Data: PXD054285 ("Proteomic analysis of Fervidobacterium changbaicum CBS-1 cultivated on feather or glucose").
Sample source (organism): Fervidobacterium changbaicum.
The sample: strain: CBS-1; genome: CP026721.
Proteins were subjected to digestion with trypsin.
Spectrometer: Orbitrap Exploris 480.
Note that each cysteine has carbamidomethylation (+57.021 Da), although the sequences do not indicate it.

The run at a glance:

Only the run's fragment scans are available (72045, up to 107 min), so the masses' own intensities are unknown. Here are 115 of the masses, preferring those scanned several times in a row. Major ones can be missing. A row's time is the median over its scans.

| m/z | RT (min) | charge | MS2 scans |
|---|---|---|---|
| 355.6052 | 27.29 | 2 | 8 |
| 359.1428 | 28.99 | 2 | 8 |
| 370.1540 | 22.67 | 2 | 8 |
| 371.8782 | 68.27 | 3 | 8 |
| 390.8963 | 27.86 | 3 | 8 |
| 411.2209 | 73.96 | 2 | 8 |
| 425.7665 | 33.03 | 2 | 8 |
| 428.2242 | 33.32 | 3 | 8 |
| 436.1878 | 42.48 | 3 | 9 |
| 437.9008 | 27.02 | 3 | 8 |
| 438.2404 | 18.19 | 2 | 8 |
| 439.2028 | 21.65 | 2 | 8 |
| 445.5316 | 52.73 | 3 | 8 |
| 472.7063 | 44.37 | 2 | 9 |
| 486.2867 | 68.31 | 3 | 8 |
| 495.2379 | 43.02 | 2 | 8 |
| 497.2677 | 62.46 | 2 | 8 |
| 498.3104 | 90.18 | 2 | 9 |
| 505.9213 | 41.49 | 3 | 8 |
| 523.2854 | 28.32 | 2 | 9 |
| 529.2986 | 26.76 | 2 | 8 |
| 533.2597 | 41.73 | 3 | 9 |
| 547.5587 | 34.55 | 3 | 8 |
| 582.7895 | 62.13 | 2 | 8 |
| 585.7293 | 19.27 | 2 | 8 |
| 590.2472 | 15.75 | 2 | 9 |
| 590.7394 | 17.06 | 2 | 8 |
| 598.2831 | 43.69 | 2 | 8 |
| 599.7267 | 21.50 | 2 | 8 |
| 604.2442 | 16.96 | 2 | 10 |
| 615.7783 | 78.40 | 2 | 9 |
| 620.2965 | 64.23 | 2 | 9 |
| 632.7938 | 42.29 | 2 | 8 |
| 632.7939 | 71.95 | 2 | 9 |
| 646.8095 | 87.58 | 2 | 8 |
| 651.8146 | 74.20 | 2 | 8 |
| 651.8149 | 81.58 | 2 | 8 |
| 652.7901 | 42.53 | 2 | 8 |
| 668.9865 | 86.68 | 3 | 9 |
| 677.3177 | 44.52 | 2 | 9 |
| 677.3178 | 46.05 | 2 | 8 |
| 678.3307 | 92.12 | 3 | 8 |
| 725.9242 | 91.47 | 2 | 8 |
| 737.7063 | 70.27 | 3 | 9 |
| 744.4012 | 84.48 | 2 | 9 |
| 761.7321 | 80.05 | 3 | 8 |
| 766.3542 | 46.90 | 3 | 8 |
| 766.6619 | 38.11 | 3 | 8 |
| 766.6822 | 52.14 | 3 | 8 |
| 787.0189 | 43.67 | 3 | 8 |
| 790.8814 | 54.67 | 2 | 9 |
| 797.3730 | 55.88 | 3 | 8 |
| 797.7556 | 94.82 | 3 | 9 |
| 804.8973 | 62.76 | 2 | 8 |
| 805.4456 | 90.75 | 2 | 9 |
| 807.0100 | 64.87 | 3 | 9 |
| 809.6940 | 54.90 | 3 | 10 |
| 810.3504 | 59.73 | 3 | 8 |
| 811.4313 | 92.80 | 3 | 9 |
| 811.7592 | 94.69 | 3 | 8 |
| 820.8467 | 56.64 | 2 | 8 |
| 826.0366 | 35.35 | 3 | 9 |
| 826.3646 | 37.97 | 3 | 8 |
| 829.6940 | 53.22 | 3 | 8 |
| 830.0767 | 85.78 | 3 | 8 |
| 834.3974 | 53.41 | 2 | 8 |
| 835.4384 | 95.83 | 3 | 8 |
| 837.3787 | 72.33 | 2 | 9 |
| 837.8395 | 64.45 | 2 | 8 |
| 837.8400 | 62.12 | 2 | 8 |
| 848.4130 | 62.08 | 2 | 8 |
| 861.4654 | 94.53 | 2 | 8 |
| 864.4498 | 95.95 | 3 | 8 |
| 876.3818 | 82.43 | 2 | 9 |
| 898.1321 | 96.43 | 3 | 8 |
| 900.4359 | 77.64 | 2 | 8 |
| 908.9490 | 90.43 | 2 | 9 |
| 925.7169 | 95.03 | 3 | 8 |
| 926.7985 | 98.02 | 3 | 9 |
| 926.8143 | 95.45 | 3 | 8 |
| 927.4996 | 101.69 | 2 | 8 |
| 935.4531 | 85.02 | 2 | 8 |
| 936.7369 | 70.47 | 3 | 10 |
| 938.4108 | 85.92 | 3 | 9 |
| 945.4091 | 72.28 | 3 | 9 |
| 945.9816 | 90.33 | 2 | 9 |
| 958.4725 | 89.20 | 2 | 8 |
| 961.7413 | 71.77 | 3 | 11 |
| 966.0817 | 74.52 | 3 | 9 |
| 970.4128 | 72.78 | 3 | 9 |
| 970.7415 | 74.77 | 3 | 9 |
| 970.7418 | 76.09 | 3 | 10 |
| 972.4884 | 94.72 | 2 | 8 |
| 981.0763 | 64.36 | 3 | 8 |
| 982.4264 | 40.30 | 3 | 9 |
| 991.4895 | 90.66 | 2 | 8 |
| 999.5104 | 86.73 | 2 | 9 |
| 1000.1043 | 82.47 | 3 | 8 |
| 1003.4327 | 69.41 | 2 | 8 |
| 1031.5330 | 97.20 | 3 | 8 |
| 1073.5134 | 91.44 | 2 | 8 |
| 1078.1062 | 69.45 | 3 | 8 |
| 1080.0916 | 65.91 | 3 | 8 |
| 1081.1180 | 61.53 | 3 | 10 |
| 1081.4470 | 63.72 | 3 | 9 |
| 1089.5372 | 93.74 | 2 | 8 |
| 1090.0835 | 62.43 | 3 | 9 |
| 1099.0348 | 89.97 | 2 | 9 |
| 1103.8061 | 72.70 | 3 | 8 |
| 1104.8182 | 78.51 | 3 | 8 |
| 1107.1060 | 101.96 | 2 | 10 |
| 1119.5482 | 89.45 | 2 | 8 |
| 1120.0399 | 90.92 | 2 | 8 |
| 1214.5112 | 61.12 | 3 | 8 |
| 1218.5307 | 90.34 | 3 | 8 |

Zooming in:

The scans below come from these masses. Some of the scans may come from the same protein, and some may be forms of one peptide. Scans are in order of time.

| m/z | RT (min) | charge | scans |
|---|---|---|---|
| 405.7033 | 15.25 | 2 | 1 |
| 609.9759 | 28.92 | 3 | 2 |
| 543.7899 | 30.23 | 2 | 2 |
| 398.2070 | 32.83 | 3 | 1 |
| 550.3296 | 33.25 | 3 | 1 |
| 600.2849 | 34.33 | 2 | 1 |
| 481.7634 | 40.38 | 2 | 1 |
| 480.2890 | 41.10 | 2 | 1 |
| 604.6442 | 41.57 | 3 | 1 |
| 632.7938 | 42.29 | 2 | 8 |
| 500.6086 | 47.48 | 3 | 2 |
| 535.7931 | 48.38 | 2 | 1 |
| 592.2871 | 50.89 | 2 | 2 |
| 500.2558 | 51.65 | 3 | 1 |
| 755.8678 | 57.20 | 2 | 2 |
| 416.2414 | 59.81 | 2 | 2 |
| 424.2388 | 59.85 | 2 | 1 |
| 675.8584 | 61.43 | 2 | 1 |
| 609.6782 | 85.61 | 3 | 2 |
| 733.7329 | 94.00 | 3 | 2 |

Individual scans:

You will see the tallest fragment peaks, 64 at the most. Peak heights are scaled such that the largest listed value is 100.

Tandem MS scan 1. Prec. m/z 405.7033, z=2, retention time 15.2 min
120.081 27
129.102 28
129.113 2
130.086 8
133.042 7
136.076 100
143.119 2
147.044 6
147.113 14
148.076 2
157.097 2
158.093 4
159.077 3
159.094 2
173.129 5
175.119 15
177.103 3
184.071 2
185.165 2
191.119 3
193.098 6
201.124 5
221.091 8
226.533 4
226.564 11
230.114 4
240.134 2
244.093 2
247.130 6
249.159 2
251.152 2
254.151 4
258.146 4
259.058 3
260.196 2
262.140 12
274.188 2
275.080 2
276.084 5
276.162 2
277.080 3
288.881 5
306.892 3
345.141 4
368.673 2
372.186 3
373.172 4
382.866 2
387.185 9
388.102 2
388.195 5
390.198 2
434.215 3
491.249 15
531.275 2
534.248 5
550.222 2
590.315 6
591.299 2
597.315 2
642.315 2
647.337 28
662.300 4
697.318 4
Likeliest peptide: YGVTQDK
Conf.: 0.99
Source protein: ATP-dependent Clp protease ATP-binding subunit (CBS1_09275, A0ABX5QTW8)
Ion assignments:
y1-H2O 129.102
y1-NH3 130.086
immonium Y 136.076
y1 147.113
int GV 157.097
int VT-CO 173.129
a2 193.098
int VT 201.124
b2 221.091
int TQ 230.114
int GVT-H2O 240.134
int QD 244.093
int GVT 258.146
y2 262.140
int TQD 345.141
y3-H2O 372.186
y3-NH3 373.172
y3 390.198
y4 491.249
y5 590.315
y6 647.337

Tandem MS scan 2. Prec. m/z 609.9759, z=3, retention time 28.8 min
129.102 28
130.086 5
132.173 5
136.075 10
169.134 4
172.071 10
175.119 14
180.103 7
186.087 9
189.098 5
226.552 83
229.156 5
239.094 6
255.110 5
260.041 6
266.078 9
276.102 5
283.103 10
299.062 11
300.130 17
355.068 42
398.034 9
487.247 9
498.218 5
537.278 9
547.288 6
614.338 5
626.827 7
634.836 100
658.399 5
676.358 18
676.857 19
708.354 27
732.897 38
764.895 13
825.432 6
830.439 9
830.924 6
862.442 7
Likeliest peptide: NGQLM[+15.9949]PVVGRENEVNR
Conf.: 0.90
Source protein: ATP-dependent Clp protease ATP-binding subunit (CBS1_09275, A0ABX5QTW8)
Ion assignments:
b2 172.071
y1 175.119
b3-NH3 283.103
b3 300.130
y8^2 487.247
y11^2 634.836
y12-CH4SO^2 676.358
y12-CH4SO^2 M+1 676.857
y12^2 708.354
y13-CH4SO^2 732.897
y13^2 764.895

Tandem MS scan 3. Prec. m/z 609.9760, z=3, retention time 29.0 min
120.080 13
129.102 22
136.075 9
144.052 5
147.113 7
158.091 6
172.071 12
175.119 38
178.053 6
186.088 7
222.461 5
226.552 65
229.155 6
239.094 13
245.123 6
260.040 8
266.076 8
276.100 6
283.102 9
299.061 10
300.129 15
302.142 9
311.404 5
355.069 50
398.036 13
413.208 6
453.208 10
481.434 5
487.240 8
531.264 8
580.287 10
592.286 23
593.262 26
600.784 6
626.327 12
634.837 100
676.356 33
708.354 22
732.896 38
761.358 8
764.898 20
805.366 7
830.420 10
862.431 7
Same precursor as scan 2 and at about the same time. Shared peaks include scan 2's b2, b3, y1, y8^2, y11^2, y12^2 and y13^2.
Likeliest peptide: NGQLM[+15.9949]PVVGRENEVNR
Conf.: 0.90
Source protein: ATP-dependent Clp protease ATP-binding subunit (CBS1_09275, A0ABX5QTW8)
Ion assignments:
y1-NH3 158.091
b2 172.071
y1 175.119
b3-NH3 283.102
b3 300.129
b4 413.208
y8^2 487.240
y11-NH3^2 626.327
y11^2 634.837
y12-CH4SO^2 676.356
y12^2 708.354
y13-CH4SO^2 732.896
y13^2 764.898

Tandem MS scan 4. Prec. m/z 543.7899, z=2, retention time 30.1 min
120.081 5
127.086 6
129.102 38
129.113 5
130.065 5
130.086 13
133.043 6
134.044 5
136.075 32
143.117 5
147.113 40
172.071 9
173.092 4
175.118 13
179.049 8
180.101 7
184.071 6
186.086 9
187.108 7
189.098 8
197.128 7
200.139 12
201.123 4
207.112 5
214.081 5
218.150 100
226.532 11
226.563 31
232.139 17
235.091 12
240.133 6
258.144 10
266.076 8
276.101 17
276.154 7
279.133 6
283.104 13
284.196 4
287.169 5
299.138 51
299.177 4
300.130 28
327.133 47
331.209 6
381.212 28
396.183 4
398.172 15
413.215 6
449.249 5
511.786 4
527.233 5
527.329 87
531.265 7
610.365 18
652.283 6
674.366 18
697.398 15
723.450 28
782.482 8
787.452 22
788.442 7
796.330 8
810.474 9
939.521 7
Against scan 2, the neutral mass is about 741.34 Da lighter. The peaks in common include scan 2's b2, b3 and y1.
Likeliest peptide: NGQLM[+15.9949]PVVGR
Conf.: 0.99
Source protein: ATP-dependent Clp protease ATP-binding subunit (CBS1_09275, A0ABX5QTW8)
Ion assignments:
immonium R 129.113
b2 172.071
y1 175.118
y2 232.139
b3-NH3 283.104
b3 300.130
y3 331.209
b4-NH3 396.183
b4 413.215
y5 527.329
y6-CH4SO 610.365
y6 674.366
y7-CH4SO 723.450
y7 787.452

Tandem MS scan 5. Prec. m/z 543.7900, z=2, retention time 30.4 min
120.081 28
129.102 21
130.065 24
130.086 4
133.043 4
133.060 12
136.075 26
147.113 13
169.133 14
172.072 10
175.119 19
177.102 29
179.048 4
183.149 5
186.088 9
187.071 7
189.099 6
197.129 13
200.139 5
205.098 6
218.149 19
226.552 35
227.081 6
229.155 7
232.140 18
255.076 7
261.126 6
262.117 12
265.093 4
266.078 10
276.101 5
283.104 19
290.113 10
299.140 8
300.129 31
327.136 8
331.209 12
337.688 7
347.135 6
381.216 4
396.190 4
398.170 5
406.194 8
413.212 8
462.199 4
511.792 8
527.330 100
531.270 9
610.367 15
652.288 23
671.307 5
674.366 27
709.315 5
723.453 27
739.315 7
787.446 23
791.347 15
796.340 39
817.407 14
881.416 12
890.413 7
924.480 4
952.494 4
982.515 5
The same precursor as scan 4 and at about the same time. Shared peaks include scan 4's b3, b4, y1, y2, y3, y5, y6 and y7.
Likeliest peptide: NGQLM[+15.9949]PVVGR
Conf.: 0.99
Source protein: ATP-dependent Clp protease ATP-binding subunit (CBS1_09275, A0ABX5QTW8)
Ion assignments:
b2 172.072
y1 175.119
y2 232.140
b3-NH3 283.104
b3 300.129
y3 331.209
y6^2 337.688
b4-NH3 396.190
b4 413.212
precursor-CH4SO^2 511.792
y5 527.330
y6-CH4SO 610.367
y6 674.366
y7-CH4SO 723.453
y7 787.446

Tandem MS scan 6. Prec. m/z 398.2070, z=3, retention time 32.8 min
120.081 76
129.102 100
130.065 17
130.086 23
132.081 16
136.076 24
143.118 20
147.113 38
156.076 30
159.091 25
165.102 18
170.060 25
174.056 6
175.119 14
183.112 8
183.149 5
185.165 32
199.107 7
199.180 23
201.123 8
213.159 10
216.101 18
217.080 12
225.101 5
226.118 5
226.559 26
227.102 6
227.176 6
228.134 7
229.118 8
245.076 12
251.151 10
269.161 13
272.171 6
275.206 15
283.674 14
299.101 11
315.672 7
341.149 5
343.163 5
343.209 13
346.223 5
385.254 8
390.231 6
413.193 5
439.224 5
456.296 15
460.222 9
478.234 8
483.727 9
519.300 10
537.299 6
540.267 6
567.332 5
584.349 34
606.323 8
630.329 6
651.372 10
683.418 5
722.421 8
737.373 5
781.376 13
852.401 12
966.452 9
Likeliest peptide: ILNDMKEAMK
Conf.: 0.99
Source protein: Glutamyl-tRNA amidotransferase (CBS1_02435, A0ABX5QQX3)
Ion assignments:
y1-H2O 129.102
y1-NH3 130.086
y1 147.113
a2 199.180
b2 227.176
b4-NH3 439.224
y4-H2O 460.222
y4 478.234
y8^2 483.727
y9^2 540.267
y5 606.323
y6 737.373
y7 852.401
y8 966.452

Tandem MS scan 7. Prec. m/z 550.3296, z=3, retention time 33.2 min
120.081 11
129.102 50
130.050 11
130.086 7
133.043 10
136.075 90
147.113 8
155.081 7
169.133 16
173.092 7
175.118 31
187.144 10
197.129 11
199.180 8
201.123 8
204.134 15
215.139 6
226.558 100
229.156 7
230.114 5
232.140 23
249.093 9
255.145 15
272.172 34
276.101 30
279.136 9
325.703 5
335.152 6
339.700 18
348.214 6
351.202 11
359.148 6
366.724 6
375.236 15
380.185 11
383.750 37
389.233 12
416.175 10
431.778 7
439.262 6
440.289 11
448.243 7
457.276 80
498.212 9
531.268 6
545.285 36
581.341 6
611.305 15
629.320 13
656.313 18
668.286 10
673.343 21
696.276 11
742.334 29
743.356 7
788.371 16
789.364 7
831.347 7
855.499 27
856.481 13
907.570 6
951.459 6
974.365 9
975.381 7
Likeliest peptide: KIKNNPVLIGDPGVGK
Conf.: 0.90
Source protein: ATP-dependent Clp protease ATP-binding subunit (CBS1_09275, A0ABX5QTW8)
Ion assignments:
y1-H2O 129.102
y1-NH3 130.086
y1 147.113
y2 204.134
b6-NH3^2 339.700
b6^2 348.214
b7-NH3^2 389.233
y5 457.276
b5-NH3 581.341
y7 629.320
y9 855.499
b8 907.570

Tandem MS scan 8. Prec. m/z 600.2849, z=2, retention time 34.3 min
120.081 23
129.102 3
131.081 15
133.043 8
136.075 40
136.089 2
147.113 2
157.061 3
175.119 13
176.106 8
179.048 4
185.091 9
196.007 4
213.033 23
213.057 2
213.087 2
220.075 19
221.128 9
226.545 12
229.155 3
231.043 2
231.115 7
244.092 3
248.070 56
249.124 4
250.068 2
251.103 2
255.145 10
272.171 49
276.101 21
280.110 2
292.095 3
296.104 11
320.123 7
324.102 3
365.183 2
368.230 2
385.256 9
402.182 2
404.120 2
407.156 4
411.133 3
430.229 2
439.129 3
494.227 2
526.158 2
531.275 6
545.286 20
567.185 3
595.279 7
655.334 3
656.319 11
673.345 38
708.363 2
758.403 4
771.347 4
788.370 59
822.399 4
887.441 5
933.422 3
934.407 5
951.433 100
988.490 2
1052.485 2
Likeliest peptide: FTENLTEM[+15.9949]AK
Conf.: 0.99
Source protein: ATP-dependent Clp protease ATP-binding subunit (CBS1_09275, A0ABX5QTW8)
Ion assignments:
immonium F 120.081
y1-H2O 129.102
y1 147.113
a2 221.128
b2-H2O 231.115
b2 249.124
y3 365.183
y4-CH4SO 430.229
y4 494.227
y5-CH4SO 531.275
y5 595.279
y6 708.363
y7-CH4SO 758.403
y7 822.399
y8-CH4SO 887.441
y8-H2O 933.422
y8-NH3 934.407
y8 951.433
y9-CH4SO 988.490
y9 1052.485

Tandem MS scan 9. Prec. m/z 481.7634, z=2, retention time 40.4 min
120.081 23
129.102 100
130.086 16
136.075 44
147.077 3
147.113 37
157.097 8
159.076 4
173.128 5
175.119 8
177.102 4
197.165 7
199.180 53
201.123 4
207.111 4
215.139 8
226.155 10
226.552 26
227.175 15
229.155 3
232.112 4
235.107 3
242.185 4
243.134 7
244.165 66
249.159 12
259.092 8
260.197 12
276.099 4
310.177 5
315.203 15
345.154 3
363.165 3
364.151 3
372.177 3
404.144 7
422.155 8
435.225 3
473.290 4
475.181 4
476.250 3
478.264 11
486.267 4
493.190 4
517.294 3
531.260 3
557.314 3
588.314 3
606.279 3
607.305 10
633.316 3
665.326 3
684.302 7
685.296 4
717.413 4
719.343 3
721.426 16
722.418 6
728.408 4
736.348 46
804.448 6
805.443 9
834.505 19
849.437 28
Likeliest peptide: ILEEYAPK
Conf.: 0.99
Source protein: Glutamyl-tRNA amidotransferase (CBS1_02435, A0ABX5QQX3)
Ion assignments:
y1-H2O 129.102
y1-NH3 130.086
immonium Y 136.075
y1 147.113
a2 199.180
int YA-CO 207.111
int LE-CO 215.139
y2-H2O 226.155
b2 227.175
int YA 235.107
int LE 243.134
y2 244.165
int EE 259.092
y3 315.203
int EYA 364.151
int LEE 372.177
int EEY-H2O 404.144
int EEY 422.155
y4 478.264
int EEYA 493.190
y5 607.305
y6 736.348
y7 849.437

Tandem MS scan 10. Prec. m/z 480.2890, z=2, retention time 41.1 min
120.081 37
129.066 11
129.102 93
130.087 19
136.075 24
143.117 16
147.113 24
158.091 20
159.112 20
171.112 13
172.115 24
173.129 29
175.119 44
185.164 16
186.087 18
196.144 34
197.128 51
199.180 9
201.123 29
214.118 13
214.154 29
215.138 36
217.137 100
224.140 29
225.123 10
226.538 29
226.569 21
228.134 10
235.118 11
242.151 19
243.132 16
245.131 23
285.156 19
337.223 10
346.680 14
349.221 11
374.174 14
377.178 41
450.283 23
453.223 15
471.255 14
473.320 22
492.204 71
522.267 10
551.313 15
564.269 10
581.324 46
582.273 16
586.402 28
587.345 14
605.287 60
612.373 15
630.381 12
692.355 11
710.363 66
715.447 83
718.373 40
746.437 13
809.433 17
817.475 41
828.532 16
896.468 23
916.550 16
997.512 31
Likeliest peptide: MIEILGRK
Conf.: 0.99
Source protein: ATP-dependent Clp protease ATP-binding subunit (CBS1_09275, A0ABX5QTW8)
Ion assignments:
y1-H2O 129.102
y1-NH3 130.087
y1 147.113
a2 217.137
b2 245.131
y6-H2O^2 349.221
b3 374.174
y4 473.320
y5 586.402
y6 715.447
y7 828.532
Looks chimeric with: KTVITSVEMFRK/3 at m/z 480.27, with y3 450.283, y4 581.324, b6 630.381, y5 710.363, y6 809.433, y7 896.468, y8 997.512

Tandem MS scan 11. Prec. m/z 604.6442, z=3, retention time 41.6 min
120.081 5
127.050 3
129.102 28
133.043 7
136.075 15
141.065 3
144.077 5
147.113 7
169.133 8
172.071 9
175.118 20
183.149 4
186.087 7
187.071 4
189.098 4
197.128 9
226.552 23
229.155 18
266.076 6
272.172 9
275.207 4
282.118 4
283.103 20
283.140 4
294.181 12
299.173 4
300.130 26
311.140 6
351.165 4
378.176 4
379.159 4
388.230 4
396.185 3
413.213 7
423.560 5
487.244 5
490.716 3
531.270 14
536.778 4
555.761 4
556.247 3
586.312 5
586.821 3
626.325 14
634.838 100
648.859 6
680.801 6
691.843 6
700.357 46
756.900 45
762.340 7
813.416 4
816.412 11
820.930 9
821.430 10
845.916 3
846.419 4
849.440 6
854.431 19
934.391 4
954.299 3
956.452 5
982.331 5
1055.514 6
Compared with scan 2, this peptide measures about 16.00 Da lighter. The peaks in common include that scan's b2, b3, y1, y8^2 and y11^2. Shifted by that mass, divided by the ion's charge: scan 2's y12^2 to 700.357, y13^2 to 756.900.
Likeliest peptide: NGQLMPVVGRENEVNR
Conf.: 0.99
Source protein: ATP-dependent Clp protease ATP-binding subunit (CBS1_09275, A0ABX5QTW8)
Ion assignments:
a2 144.077
int PV-CO 169.133
b2 172.071
y1 175.118
int GQ 186.087
int PV 197.128
b3-H2O 282.118
b3-NH3 283.103
int GQL 299.173
b3 300.130
y3 388.230
b4-NH3 396.185
b4 413.213
y8^2 487.244
y9^2 536.778
y10^2 586.312
y11-NH3^2 626.325
y11^2 634.838
y12-NH3^2 691.843
y12^2 700.357
y13^2 756.900
y14^2 820.930
b8-H2O 821.430
y15^2 849.440
y8-NH3 956.452
y9-NH3 1055.514

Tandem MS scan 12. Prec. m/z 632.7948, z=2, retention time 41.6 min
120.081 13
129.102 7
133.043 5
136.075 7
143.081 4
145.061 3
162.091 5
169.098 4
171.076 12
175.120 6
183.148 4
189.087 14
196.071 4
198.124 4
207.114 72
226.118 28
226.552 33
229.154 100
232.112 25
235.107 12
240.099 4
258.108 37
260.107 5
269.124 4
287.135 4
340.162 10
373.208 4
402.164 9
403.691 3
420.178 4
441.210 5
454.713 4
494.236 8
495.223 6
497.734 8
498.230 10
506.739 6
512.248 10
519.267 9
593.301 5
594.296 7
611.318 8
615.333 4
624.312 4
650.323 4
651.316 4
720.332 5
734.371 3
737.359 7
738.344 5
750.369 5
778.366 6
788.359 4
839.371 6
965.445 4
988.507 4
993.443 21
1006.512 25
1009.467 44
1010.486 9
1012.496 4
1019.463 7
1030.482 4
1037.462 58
Likeliest peptide: not identified

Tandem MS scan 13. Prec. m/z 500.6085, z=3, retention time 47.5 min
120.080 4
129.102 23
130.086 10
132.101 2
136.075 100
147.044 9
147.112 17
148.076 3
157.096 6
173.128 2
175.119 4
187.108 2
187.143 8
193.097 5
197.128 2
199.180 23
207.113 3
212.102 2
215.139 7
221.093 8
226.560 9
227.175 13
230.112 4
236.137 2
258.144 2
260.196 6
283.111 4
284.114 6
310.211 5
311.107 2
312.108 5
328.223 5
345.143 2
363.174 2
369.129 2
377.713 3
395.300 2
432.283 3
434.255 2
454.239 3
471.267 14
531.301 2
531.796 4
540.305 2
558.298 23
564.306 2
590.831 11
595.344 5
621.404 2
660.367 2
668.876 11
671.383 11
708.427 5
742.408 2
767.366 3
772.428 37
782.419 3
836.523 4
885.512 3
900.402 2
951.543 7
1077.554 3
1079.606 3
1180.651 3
Against scan 1, the neutral mass is about 689.41 Da heavier. The peaks in common include scan 1's b2 and y1. Moved by the same mass: that scan's y2 to 951.543 (y8 here), y3 to 1079.606 (y9 here), y4 to 1180.651 (y10 here).
Likeliest peptide: YGVTQDKLYTAIK
Conf.: 0.99
Source protein: ATP-dependent Clp protease ATP-binding subunit (CBS1_09275, A0ABX5QTW8)
Ion assignments:
y1-H2O 129.102
y1-NH3 130.086
immonium Y 136.075
y1 147.112
int GV 157.096
a2 193.097
int TQ-H2O 212.102
b2 221.093
int TQ 230.112
int GVT 258.144
y2 260.196
int TQD 345.143
y4 432.283
y9-H2O^2 531.301
y9-NH3^2 531.796
y9^2 540.305
y10^2 590.831
y5 595.344
y12-NH3^2 660.367
y12^2 668.876
y6 708.427
y7 836.523
y8 951.543
y9 1079.606
y10 1180.651

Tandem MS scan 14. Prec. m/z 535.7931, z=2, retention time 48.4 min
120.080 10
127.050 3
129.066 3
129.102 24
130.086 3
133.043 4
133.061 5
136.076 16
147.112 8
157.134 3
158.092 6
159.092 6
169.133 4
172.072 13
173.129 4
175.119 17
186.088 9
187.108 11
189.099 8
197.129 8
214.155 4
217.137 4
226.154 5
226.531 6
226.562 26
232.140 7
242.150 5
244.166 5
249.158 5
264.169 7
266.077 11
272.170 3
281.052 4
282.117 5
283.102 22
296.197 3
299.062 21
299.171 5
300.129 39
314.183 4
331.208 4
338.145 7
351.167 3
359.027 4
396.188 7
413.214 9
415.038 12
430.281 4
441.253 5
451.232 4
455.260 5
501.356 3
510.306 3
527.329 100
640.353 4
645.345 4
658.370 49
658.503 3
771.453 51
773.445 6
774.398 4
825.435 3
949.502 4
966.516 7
Against scan 4, this peptide measures about 15.99 Da lighter. The peaks in common include that scan's b2, b3, b4, y1, y2, y3 and y5. Moved by the same mass: that scan's y6 to 658.370, y7 to 771.453.
Likeliest peptide: NGQLMPVVGR
Conf.: 0.99
Source protein: ATP-dependent Clp protease ATP-binding subunit (CBS1_09275, A0ABX5QTW8)
Ion assignments:
y1-NH3 158.092
int PV-CO 169.133
b2 172.072
y1 175.119
int GQ 186.088
int PV 197.129
int QL-CO 214.155
y2 232.140
int QL 242.150
y5^2 264.169
b3-H2O 282.117
b3-NH3 283.102
int PVV 296.197
int GQL 299.171
b3 300.129
y3-NH3 314.183
y3 331.208
b4-NH3 396.188
b4 413.214
y4 430.281
int LMPV 441.253
y5-NH3 510.306
y5 527.329
y6 658.370
y7 771.453

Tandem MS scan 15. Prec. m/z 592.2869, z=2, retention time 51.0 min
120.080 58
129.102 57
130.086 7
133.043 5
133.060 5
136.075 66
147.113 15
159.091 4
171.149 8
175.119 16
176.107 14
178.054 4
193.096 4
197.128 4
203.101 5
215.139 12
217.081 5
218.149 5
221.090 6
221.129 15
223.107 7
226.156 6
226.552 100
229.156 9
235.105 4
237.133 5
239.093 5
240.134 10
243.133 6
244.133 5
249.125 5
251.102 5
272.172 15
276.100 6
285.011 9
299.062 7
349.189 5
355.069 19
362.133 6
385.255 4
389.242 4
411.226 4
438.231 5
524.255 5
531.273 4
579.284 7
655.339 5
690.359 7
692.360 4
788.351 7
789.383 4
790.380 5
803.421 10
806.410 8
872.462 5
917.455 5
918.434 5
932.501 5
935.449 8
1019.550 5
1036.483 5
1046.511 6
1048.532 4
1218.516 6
Relative to scan 8, this peptide measures about 16.00 Da lighter. Shared peaks include that scan's b2 and y1. Moved by the same mass: scan 8's y3 to 349.189, y5 to 579.284, y6 to 692.360, y7 to 806.410, y8 to 935.449.
Likeliest peptide: FTENLTEMAK
Conf.: 0.99
Source protein: ATP-dependent Clp protease ATP-binding subunit (CBS1_09275, A0ABX5QTW8)
Ion assignments:
immonium F 120.080
y1-H2O 129.102
y1-NH3 130.086
y1 147.113
y2 218.149
a2 221.129
b2 249.125
y3 349.189
y5 579.284
y6 692.360
y7-NH3 789.383
y7 806.410
y8-H2O 917.455
y8-NH3 918.434
y8 935.449
y9 1036.483

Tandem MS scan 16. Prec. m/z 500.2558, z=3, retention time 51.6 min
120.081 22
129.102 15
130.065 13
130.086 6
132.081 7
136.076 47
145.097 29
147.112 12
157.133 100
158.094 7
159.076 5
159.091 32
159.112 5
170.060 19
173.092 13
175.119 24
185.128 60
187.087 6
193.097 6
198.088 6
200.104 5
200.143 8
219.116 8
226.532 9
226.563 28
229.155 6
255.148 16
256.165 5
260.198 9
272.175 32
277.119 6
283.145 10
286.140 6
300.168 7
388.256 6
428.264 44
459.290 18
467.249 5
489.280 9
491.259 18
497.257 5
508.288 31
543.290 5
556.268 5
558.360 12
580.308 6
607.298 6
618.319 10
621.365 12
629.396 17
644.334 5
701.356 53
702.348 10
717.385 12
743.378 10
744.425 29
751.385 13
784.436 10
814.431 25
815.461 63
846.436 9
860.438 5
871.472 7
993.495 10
Likeliest peptide: TAIGYFEVEGEKR
Conf.: 0.99
Source protein: Glutamyl-tRNA amidotransferase (CBS1_02435, A0ABX5QQX3)
Ion assignments:
immonium F 120.081
immonium Y 136.076
a2 145.097
y1-NH3 158.094
b2 173.092
y1 175.119
y4 489.280
y8^2 497.257
y10^2 607.298
y5 618.319
y6 717.385
y7 846.436
y8 993.495
Looks chimeric with: ALADAVAQIK/2 at m/z 500.30, with y1 147.112, b2 185.128, b3 256.165, y2 260.198, y3 388.256, y4 459.290, y5 558.360, y6 629.396, y7 744.425, y8 815.461

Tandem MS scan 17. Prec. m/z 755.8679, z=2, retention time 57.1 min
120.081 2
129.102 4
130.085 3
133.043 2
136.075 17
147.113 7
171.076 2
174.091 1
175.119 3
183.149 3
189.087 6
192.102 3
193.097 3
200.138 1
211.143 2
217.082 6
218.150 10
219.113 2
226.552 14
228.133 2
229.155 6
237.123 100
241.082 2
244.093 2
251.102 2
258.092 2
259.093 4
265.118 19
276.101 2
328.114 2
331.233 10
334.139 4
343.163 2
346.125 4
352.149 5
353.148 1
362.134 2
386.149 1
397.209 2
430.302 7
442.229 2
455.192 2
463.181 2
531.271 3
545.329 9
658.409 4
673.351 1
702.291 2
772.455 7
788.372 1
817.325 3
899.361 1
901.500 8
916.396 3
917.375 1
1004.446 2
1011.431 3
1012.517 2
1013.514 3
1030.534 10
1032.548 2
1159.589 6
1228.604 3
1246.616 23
Likeliest peptide: TYSEEENIDVLAK
Conf.: 0.99
Source protein: ATP-dependent Clp protease ATP-binding subunit (CBS1_09275, A0ABX5QTW8)
Ion assignments:
y1-H2O 129.102
y1-NH3 130.085
immonium Y 136.075
y1 147.113
int SE-CO 189.087
y2-H2O 200.138
int SE 217.082
y2 218.150
int NI 228.133
a2 237.123
int EE-H2O 241.082
int EN 244.093
int YS 251.102
int EE 259.093
b2 265.118
int SEE-H2O 328.114
y3 331.233
b3-H2O 334.139
int NID 343.163
int SEE 346.125
b3 352.149
y4 430.302
int NIDV 442.229
b4-H2O 463.181
y5 545.329
y6 658.409
y7 772.455
y8 901.500
y9-NH3 1013.514
y9 1030.534
y10 1159.589
y11-H2O 1228.604
y11 1246.616

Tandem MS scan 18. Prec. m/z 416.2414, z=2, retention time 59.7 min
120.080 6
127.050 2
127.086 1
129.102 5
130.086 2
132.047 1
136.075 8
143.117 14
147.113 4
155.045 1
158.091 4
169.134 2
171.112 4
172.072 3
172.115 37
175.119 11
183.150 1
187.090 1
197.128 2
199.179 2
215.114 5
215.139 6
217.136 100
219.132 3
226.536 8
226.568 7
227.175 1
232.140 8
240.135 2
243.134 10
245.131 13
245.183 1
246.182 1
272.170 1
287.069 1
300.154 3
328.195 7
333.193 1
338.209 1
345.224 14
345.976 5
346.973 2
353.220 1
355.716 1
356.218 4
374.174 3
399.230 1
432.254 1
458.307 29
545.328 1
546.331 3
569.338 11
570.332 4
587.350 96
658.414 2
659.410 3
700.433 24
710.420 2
Relative to scan 10, this peptide measures about 128.10 Da lighter. The peaks in common include scan 10's b2 and b3. Moved by the same mass: scan 10's y4 to 345.224 (y3 here), y5 to 458.307 (y4 here), y6 to 587.350 (y5 here), y7 to 700.433 (y6 here).
Likeliest peptide: MIEILGR
Conf.: 0.99
Source protein: ATP-dependent Clp protease ATP-binding subunit (CBS1_09275, A0ABX5QTW8)
Ion assignments:
int LG-CO 143.117
y1-NH3 158.091
int LG 171.112
y1 175.119
int IL-CO 199.179
y2-NH3 215.114
int IE-CO 215.139
a2 217.136
int IL 227.175
y2 232.140
int IE 243.134
b2 245.131
y3-NH3 328.195
int IEI-H2O 338.209
y3 345.224
int IEI 356.218
b3 374.174
y4 458.307
y5-H2O 569.338
y5 587.350
y6 700.433

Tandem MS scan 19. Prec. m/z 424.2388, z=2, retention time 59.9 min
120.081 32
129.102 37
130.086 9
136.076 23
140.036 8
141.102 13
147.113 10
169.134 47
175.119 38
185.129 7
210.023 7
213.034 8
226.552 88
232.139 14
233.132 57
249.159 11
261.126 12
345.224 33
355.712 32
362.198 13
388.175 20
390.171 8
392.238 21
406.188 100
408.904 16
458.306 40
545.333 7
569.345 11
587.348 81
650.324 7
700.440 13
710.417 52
Against scan 18, the neutral mass is about 15.99 Da heavier. The peaks in common include scan 18's y1, y2, y3, y4, y5 and y6. Shifted by that mass: that scan's b2 to 261.126, b3 to 390.171.
Likeliest peptide: M[+15.9949]IEILGR
Conf.: 0.99
Source protein: ATP-dependent Clp protease ATP-binding subunit (CBS1_09275, A0ABX5QTW8)
Ion assignments:
y1 175.119
y2 232.139
a2 233.132
b2 261.126
y3 345.224
b3 390.171
precursor-CH4SO^2 392.238
y4 458.306
y5-H2O 569.345
y5 587.348
y6 700.440

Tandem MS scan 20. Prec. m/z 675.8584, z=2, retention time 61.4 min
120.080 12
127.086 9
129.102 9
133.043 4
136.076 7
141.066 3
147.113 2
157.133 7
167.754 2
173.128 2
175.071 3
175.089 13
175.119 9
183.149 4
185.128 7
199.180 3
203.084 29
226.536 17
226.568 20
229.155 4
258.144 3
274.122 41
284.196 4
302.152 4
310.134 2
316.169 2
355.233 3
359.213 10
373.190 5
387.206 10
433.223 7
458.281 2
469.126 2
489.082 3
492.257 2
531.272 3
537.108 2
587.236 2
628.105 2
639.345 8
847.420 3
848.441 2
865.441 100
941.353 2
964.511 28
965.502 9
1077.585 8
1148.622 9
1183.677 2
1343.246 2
Likeliest peptide: AMAIVPETTVYR
Conf.: 0.99
Source protein: ATP-dependent Clp protease ATP-binding subunit (CBS1_09275, A0ABX5QTW8)
Ion assignments:
immonium Y 136.076
int AI-CO 157.133
a2 175.089
y1 175.119
int AI 185.128
b2 203.084
b3 274.122
int AIV 284.196
int MAI 316.169
a4 359.213
b4 387.206
y7^2 433.223
y5 639.345
y7-H2O 847.420
y7 865.441
y8 964.511
y9 1077.585
y10 1148.622

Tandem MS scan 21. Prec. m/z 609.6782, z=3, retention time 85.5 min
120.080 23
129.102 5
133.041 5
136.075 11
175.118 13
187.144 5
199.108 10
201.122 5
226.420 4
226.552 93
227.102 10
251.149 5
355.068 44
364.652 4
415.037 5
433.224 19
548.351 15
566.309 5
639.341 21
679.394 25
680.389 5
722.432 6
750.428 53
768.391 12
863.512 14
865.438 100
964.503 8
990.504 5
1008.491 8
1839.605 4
Relative to scan 20, this peptide measures about 476.31 Da heavier. The peaks in common include that scan's y1, y5, y7, y7^2 and y8. Shifted by that mass: that scan's b2 to 679.394 (b6 here), b3 to 750.428 (b7 here), b4 to 863.512 (b8 here).
Likeliest peptide: HLLLAMAIVPETTVYR
Conf.: 0.99
Source protein: ATP-dependent Clp protease ATP-binding subunit (CBS1_09275, A0ABX5QTW8)
Ion assignments:
immonium Y 136.075
y1 175.118
int PE-CO 199.108
int TV 201.122
int PE 227.102
b2 251.149
y7^2 433.224
b5 548.351
y10-NH3^2 566.309
y5 639.341
b6 679.394
a7 722.432
b7 750.428
y6 768.391
b8 863.512
y7 865.438
y8 964.503

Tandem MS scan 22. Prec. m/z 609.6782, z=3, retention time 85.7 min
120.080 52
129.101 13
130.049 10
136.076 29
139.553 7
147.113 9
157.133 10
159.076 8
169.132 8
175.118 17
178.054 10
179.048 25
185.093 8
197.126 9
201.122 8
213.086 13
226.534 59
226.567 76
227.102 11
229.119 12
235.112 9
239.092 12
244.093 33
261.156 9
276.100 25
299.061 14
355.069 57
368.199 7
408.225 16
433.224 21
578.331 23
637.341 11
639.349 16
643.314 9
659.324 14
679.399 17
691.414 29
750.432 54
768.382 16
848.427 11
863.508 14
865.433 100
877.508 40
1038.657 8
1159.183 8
The same precursor as scan 21 and at about the same time. The peaks in common include that scan's b6, b7, b8, y1, y5, y6, y7 and y7^2.
Likeliest peptide: HLLLAMAIVPETTVYR
Conf.: 0.90
Source protein: ATP-dependent Clp protease ATP-binding subunit (CBS1_09275, A0ABX5QTW8)
Ion assignments:
immonium Y 136.076
y1 175.118
y7^2 433.224
y5 639.349
b6 679.399
b7 750.432
y6 768.382
y7-NH3 848.427
b8 863.508
y7 865.433

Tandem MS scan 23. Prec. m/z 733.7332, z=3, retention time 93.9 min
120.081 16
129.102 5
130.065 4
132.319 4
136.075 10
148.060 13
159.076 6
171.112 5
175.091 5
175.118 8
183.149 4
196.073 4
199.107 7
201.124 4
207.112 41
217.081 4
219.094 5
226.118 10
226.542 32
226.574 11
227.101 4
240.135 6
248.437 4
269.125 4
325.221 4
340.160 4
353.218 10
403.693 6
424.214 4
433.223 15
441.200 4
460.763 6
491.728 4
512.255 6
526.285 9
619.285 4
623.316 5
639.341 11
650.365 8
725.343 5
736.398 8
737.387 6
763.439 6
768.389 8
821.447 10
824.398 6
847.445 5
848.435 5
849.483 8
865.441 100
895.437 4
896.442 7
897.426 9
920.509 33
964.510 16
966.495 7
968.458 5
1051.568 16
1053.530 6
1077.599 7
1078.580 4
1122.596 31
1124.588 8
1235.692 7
Against scan 21, the neutral mass is about 372.16 Da heavier. Recurring here: that scan's y1, y5, y6, y7, y7^2 and y8. Moved by the same mass: that scan's b2 to 623.316 (b6 here), b5 to 920.509 (b9 here), b6 to 1051.568 (b10 here), b7 to 1122.596 (b11 here), b8 to 1235.692 (b12 here).
Likeliest peptide: VGTDHLLLAMAIVPETTVYR
Conf.: 0.99
Source protein: ATP-dependent Clp protease ATP-binding subunit (CBS1_09275, A0ABX5QTW8)
Ion assignments:
a2 129.102
immonium Y 136.075
int GT 159.076
y1 175.118
int PE-CO 199.107
int TV 201.124
int TD 217.081
int PE 227.101
b3-H2O 240.135
y7-H2O^2 424.214
y7^2 433.223
b9^2 460.763
b10^2 526.285
b6 623.316
y5 639.341
b7 736.398
y6 768.389
b8 849.483
y7 865.441
b9 920.509
y8 964.510
b10 1051.568
y9 1077.599
b11 1122.596
b12 1235.692

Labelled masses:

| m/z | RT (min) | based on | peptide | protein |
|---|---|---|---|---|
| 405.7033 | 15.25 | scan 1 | YGVTQDK | ATP-dependent Clp protease ATP-binding subunit (A0ABX5QTW8) |
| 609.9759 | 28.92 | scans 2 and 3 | NGQLM[+15.9949]PVVGRENEVNR | ATP-dependent Clp protease ATP-binding subunit (A0ABX5QTW8) |
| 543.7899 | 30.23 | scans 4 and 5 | NGQLM[+15.9949]PVVGR | ATP-dependent Clp protease ATP-binding subunit (A0ABX5QTW8) |
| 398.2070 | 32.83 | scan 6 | ILNDMKEAMK | Glutamyl-tRNA amidotransferase (A0ABX5QQX3) |
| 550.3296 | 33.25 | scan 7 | KIKNNPVLIGDPGVGK | ATP-dependent Clp protease ATP-binding subunit (A0ABX5QTW8) |
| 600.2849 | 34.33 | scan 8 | FTENLTEM[+15.9949]AK | ATP-dependent Clp protease ATP-binding subunit (A0ABX5QTW8) |
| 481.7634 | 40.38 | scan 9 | ILEEYAPK | Glutamyl-tRNA amidotransferase (A0ABX5QQX3) |
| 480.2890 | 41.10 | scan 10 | MIEILGRK | ATP-dependent Clp protease ATP-binding subunit (A0ABX5QTW8) |
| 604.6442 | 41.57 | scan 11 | NGQLMPVVGRENEVNR | ATP-dependent Clp protease ATP-binding subunit (A0ABX5QTW8) |
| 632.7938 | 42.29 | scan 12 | unknown | - |
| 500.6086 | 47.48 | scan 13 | YGVTQDKLYTAIK | ATP-dependent Clp protease ATP-binding subunit (A0ABX5QTW8) |
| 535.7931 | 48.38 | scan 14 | NGQLMPVVGR | ATP-dependent Clp protease ATP-binding subunit (A0ABX5QTW8) |
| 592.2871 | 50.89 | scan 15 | FTENLTEMAK | ATP-dependent Clp protease ATP-binding subunit (A0ABX5QTW8) |
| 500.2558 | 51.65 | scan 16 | TAIGYFEVEGEKR | Glutamyl-tRNA amidotransferase (A0ABX5QQX3) |
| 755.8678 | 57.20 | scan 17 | TYSEEENIDVLAK | ATP-dependent Clp protease ATP-binding subunit (A0ABX5QTW8) |
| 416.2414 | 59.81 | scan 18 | MIEILGR | ATP-dependent Clp protease ATP-binding subunit (A0ABX5QTW8) |
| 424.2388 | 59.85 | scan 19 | M[+15.9949]IEILGR | ATP-dependent Clp protease ATP-binding subunit (A0ABX5QTW8) |
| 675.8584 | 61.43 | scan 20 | AMAIVPETTVYR | ATP-dependent Clp protease ATP-binding subunit (A0ABX5QTW8) |
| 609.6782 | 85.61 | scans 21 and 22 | HLLLAMAIVPETTVYR | ATP-dependent Clp protease ATP-binding subunit (A0ABX5QTW8) |
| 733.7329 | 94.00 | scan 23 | VGTDHLLLAMAIVPETTVYR | ATP-dependent Clp protease ATP-binding subunit (A0ABX5QTW8) |

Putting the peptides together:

- Scans 1, 2, 3, 4, 5, 7, 8, 10, 11, 13, 14, 15, 17, 18, 19, 20, 21, 22 and 23: 12 peptides of ATP-dependent Clp protease ATP-binding subunit (CBS1_09275, A0ABX5QTW8). These scans cover residues 111-130, 135-147 and 154-215 of its 741 residues.
- Scans 6, 9 and 16: 3 peptides of Glutamyl-tRNA amidotransferase (CBS1_02435, A0ABX5QQX3). These scans cover residues 7-16, 31-43 and 86-93 of its 147 residues.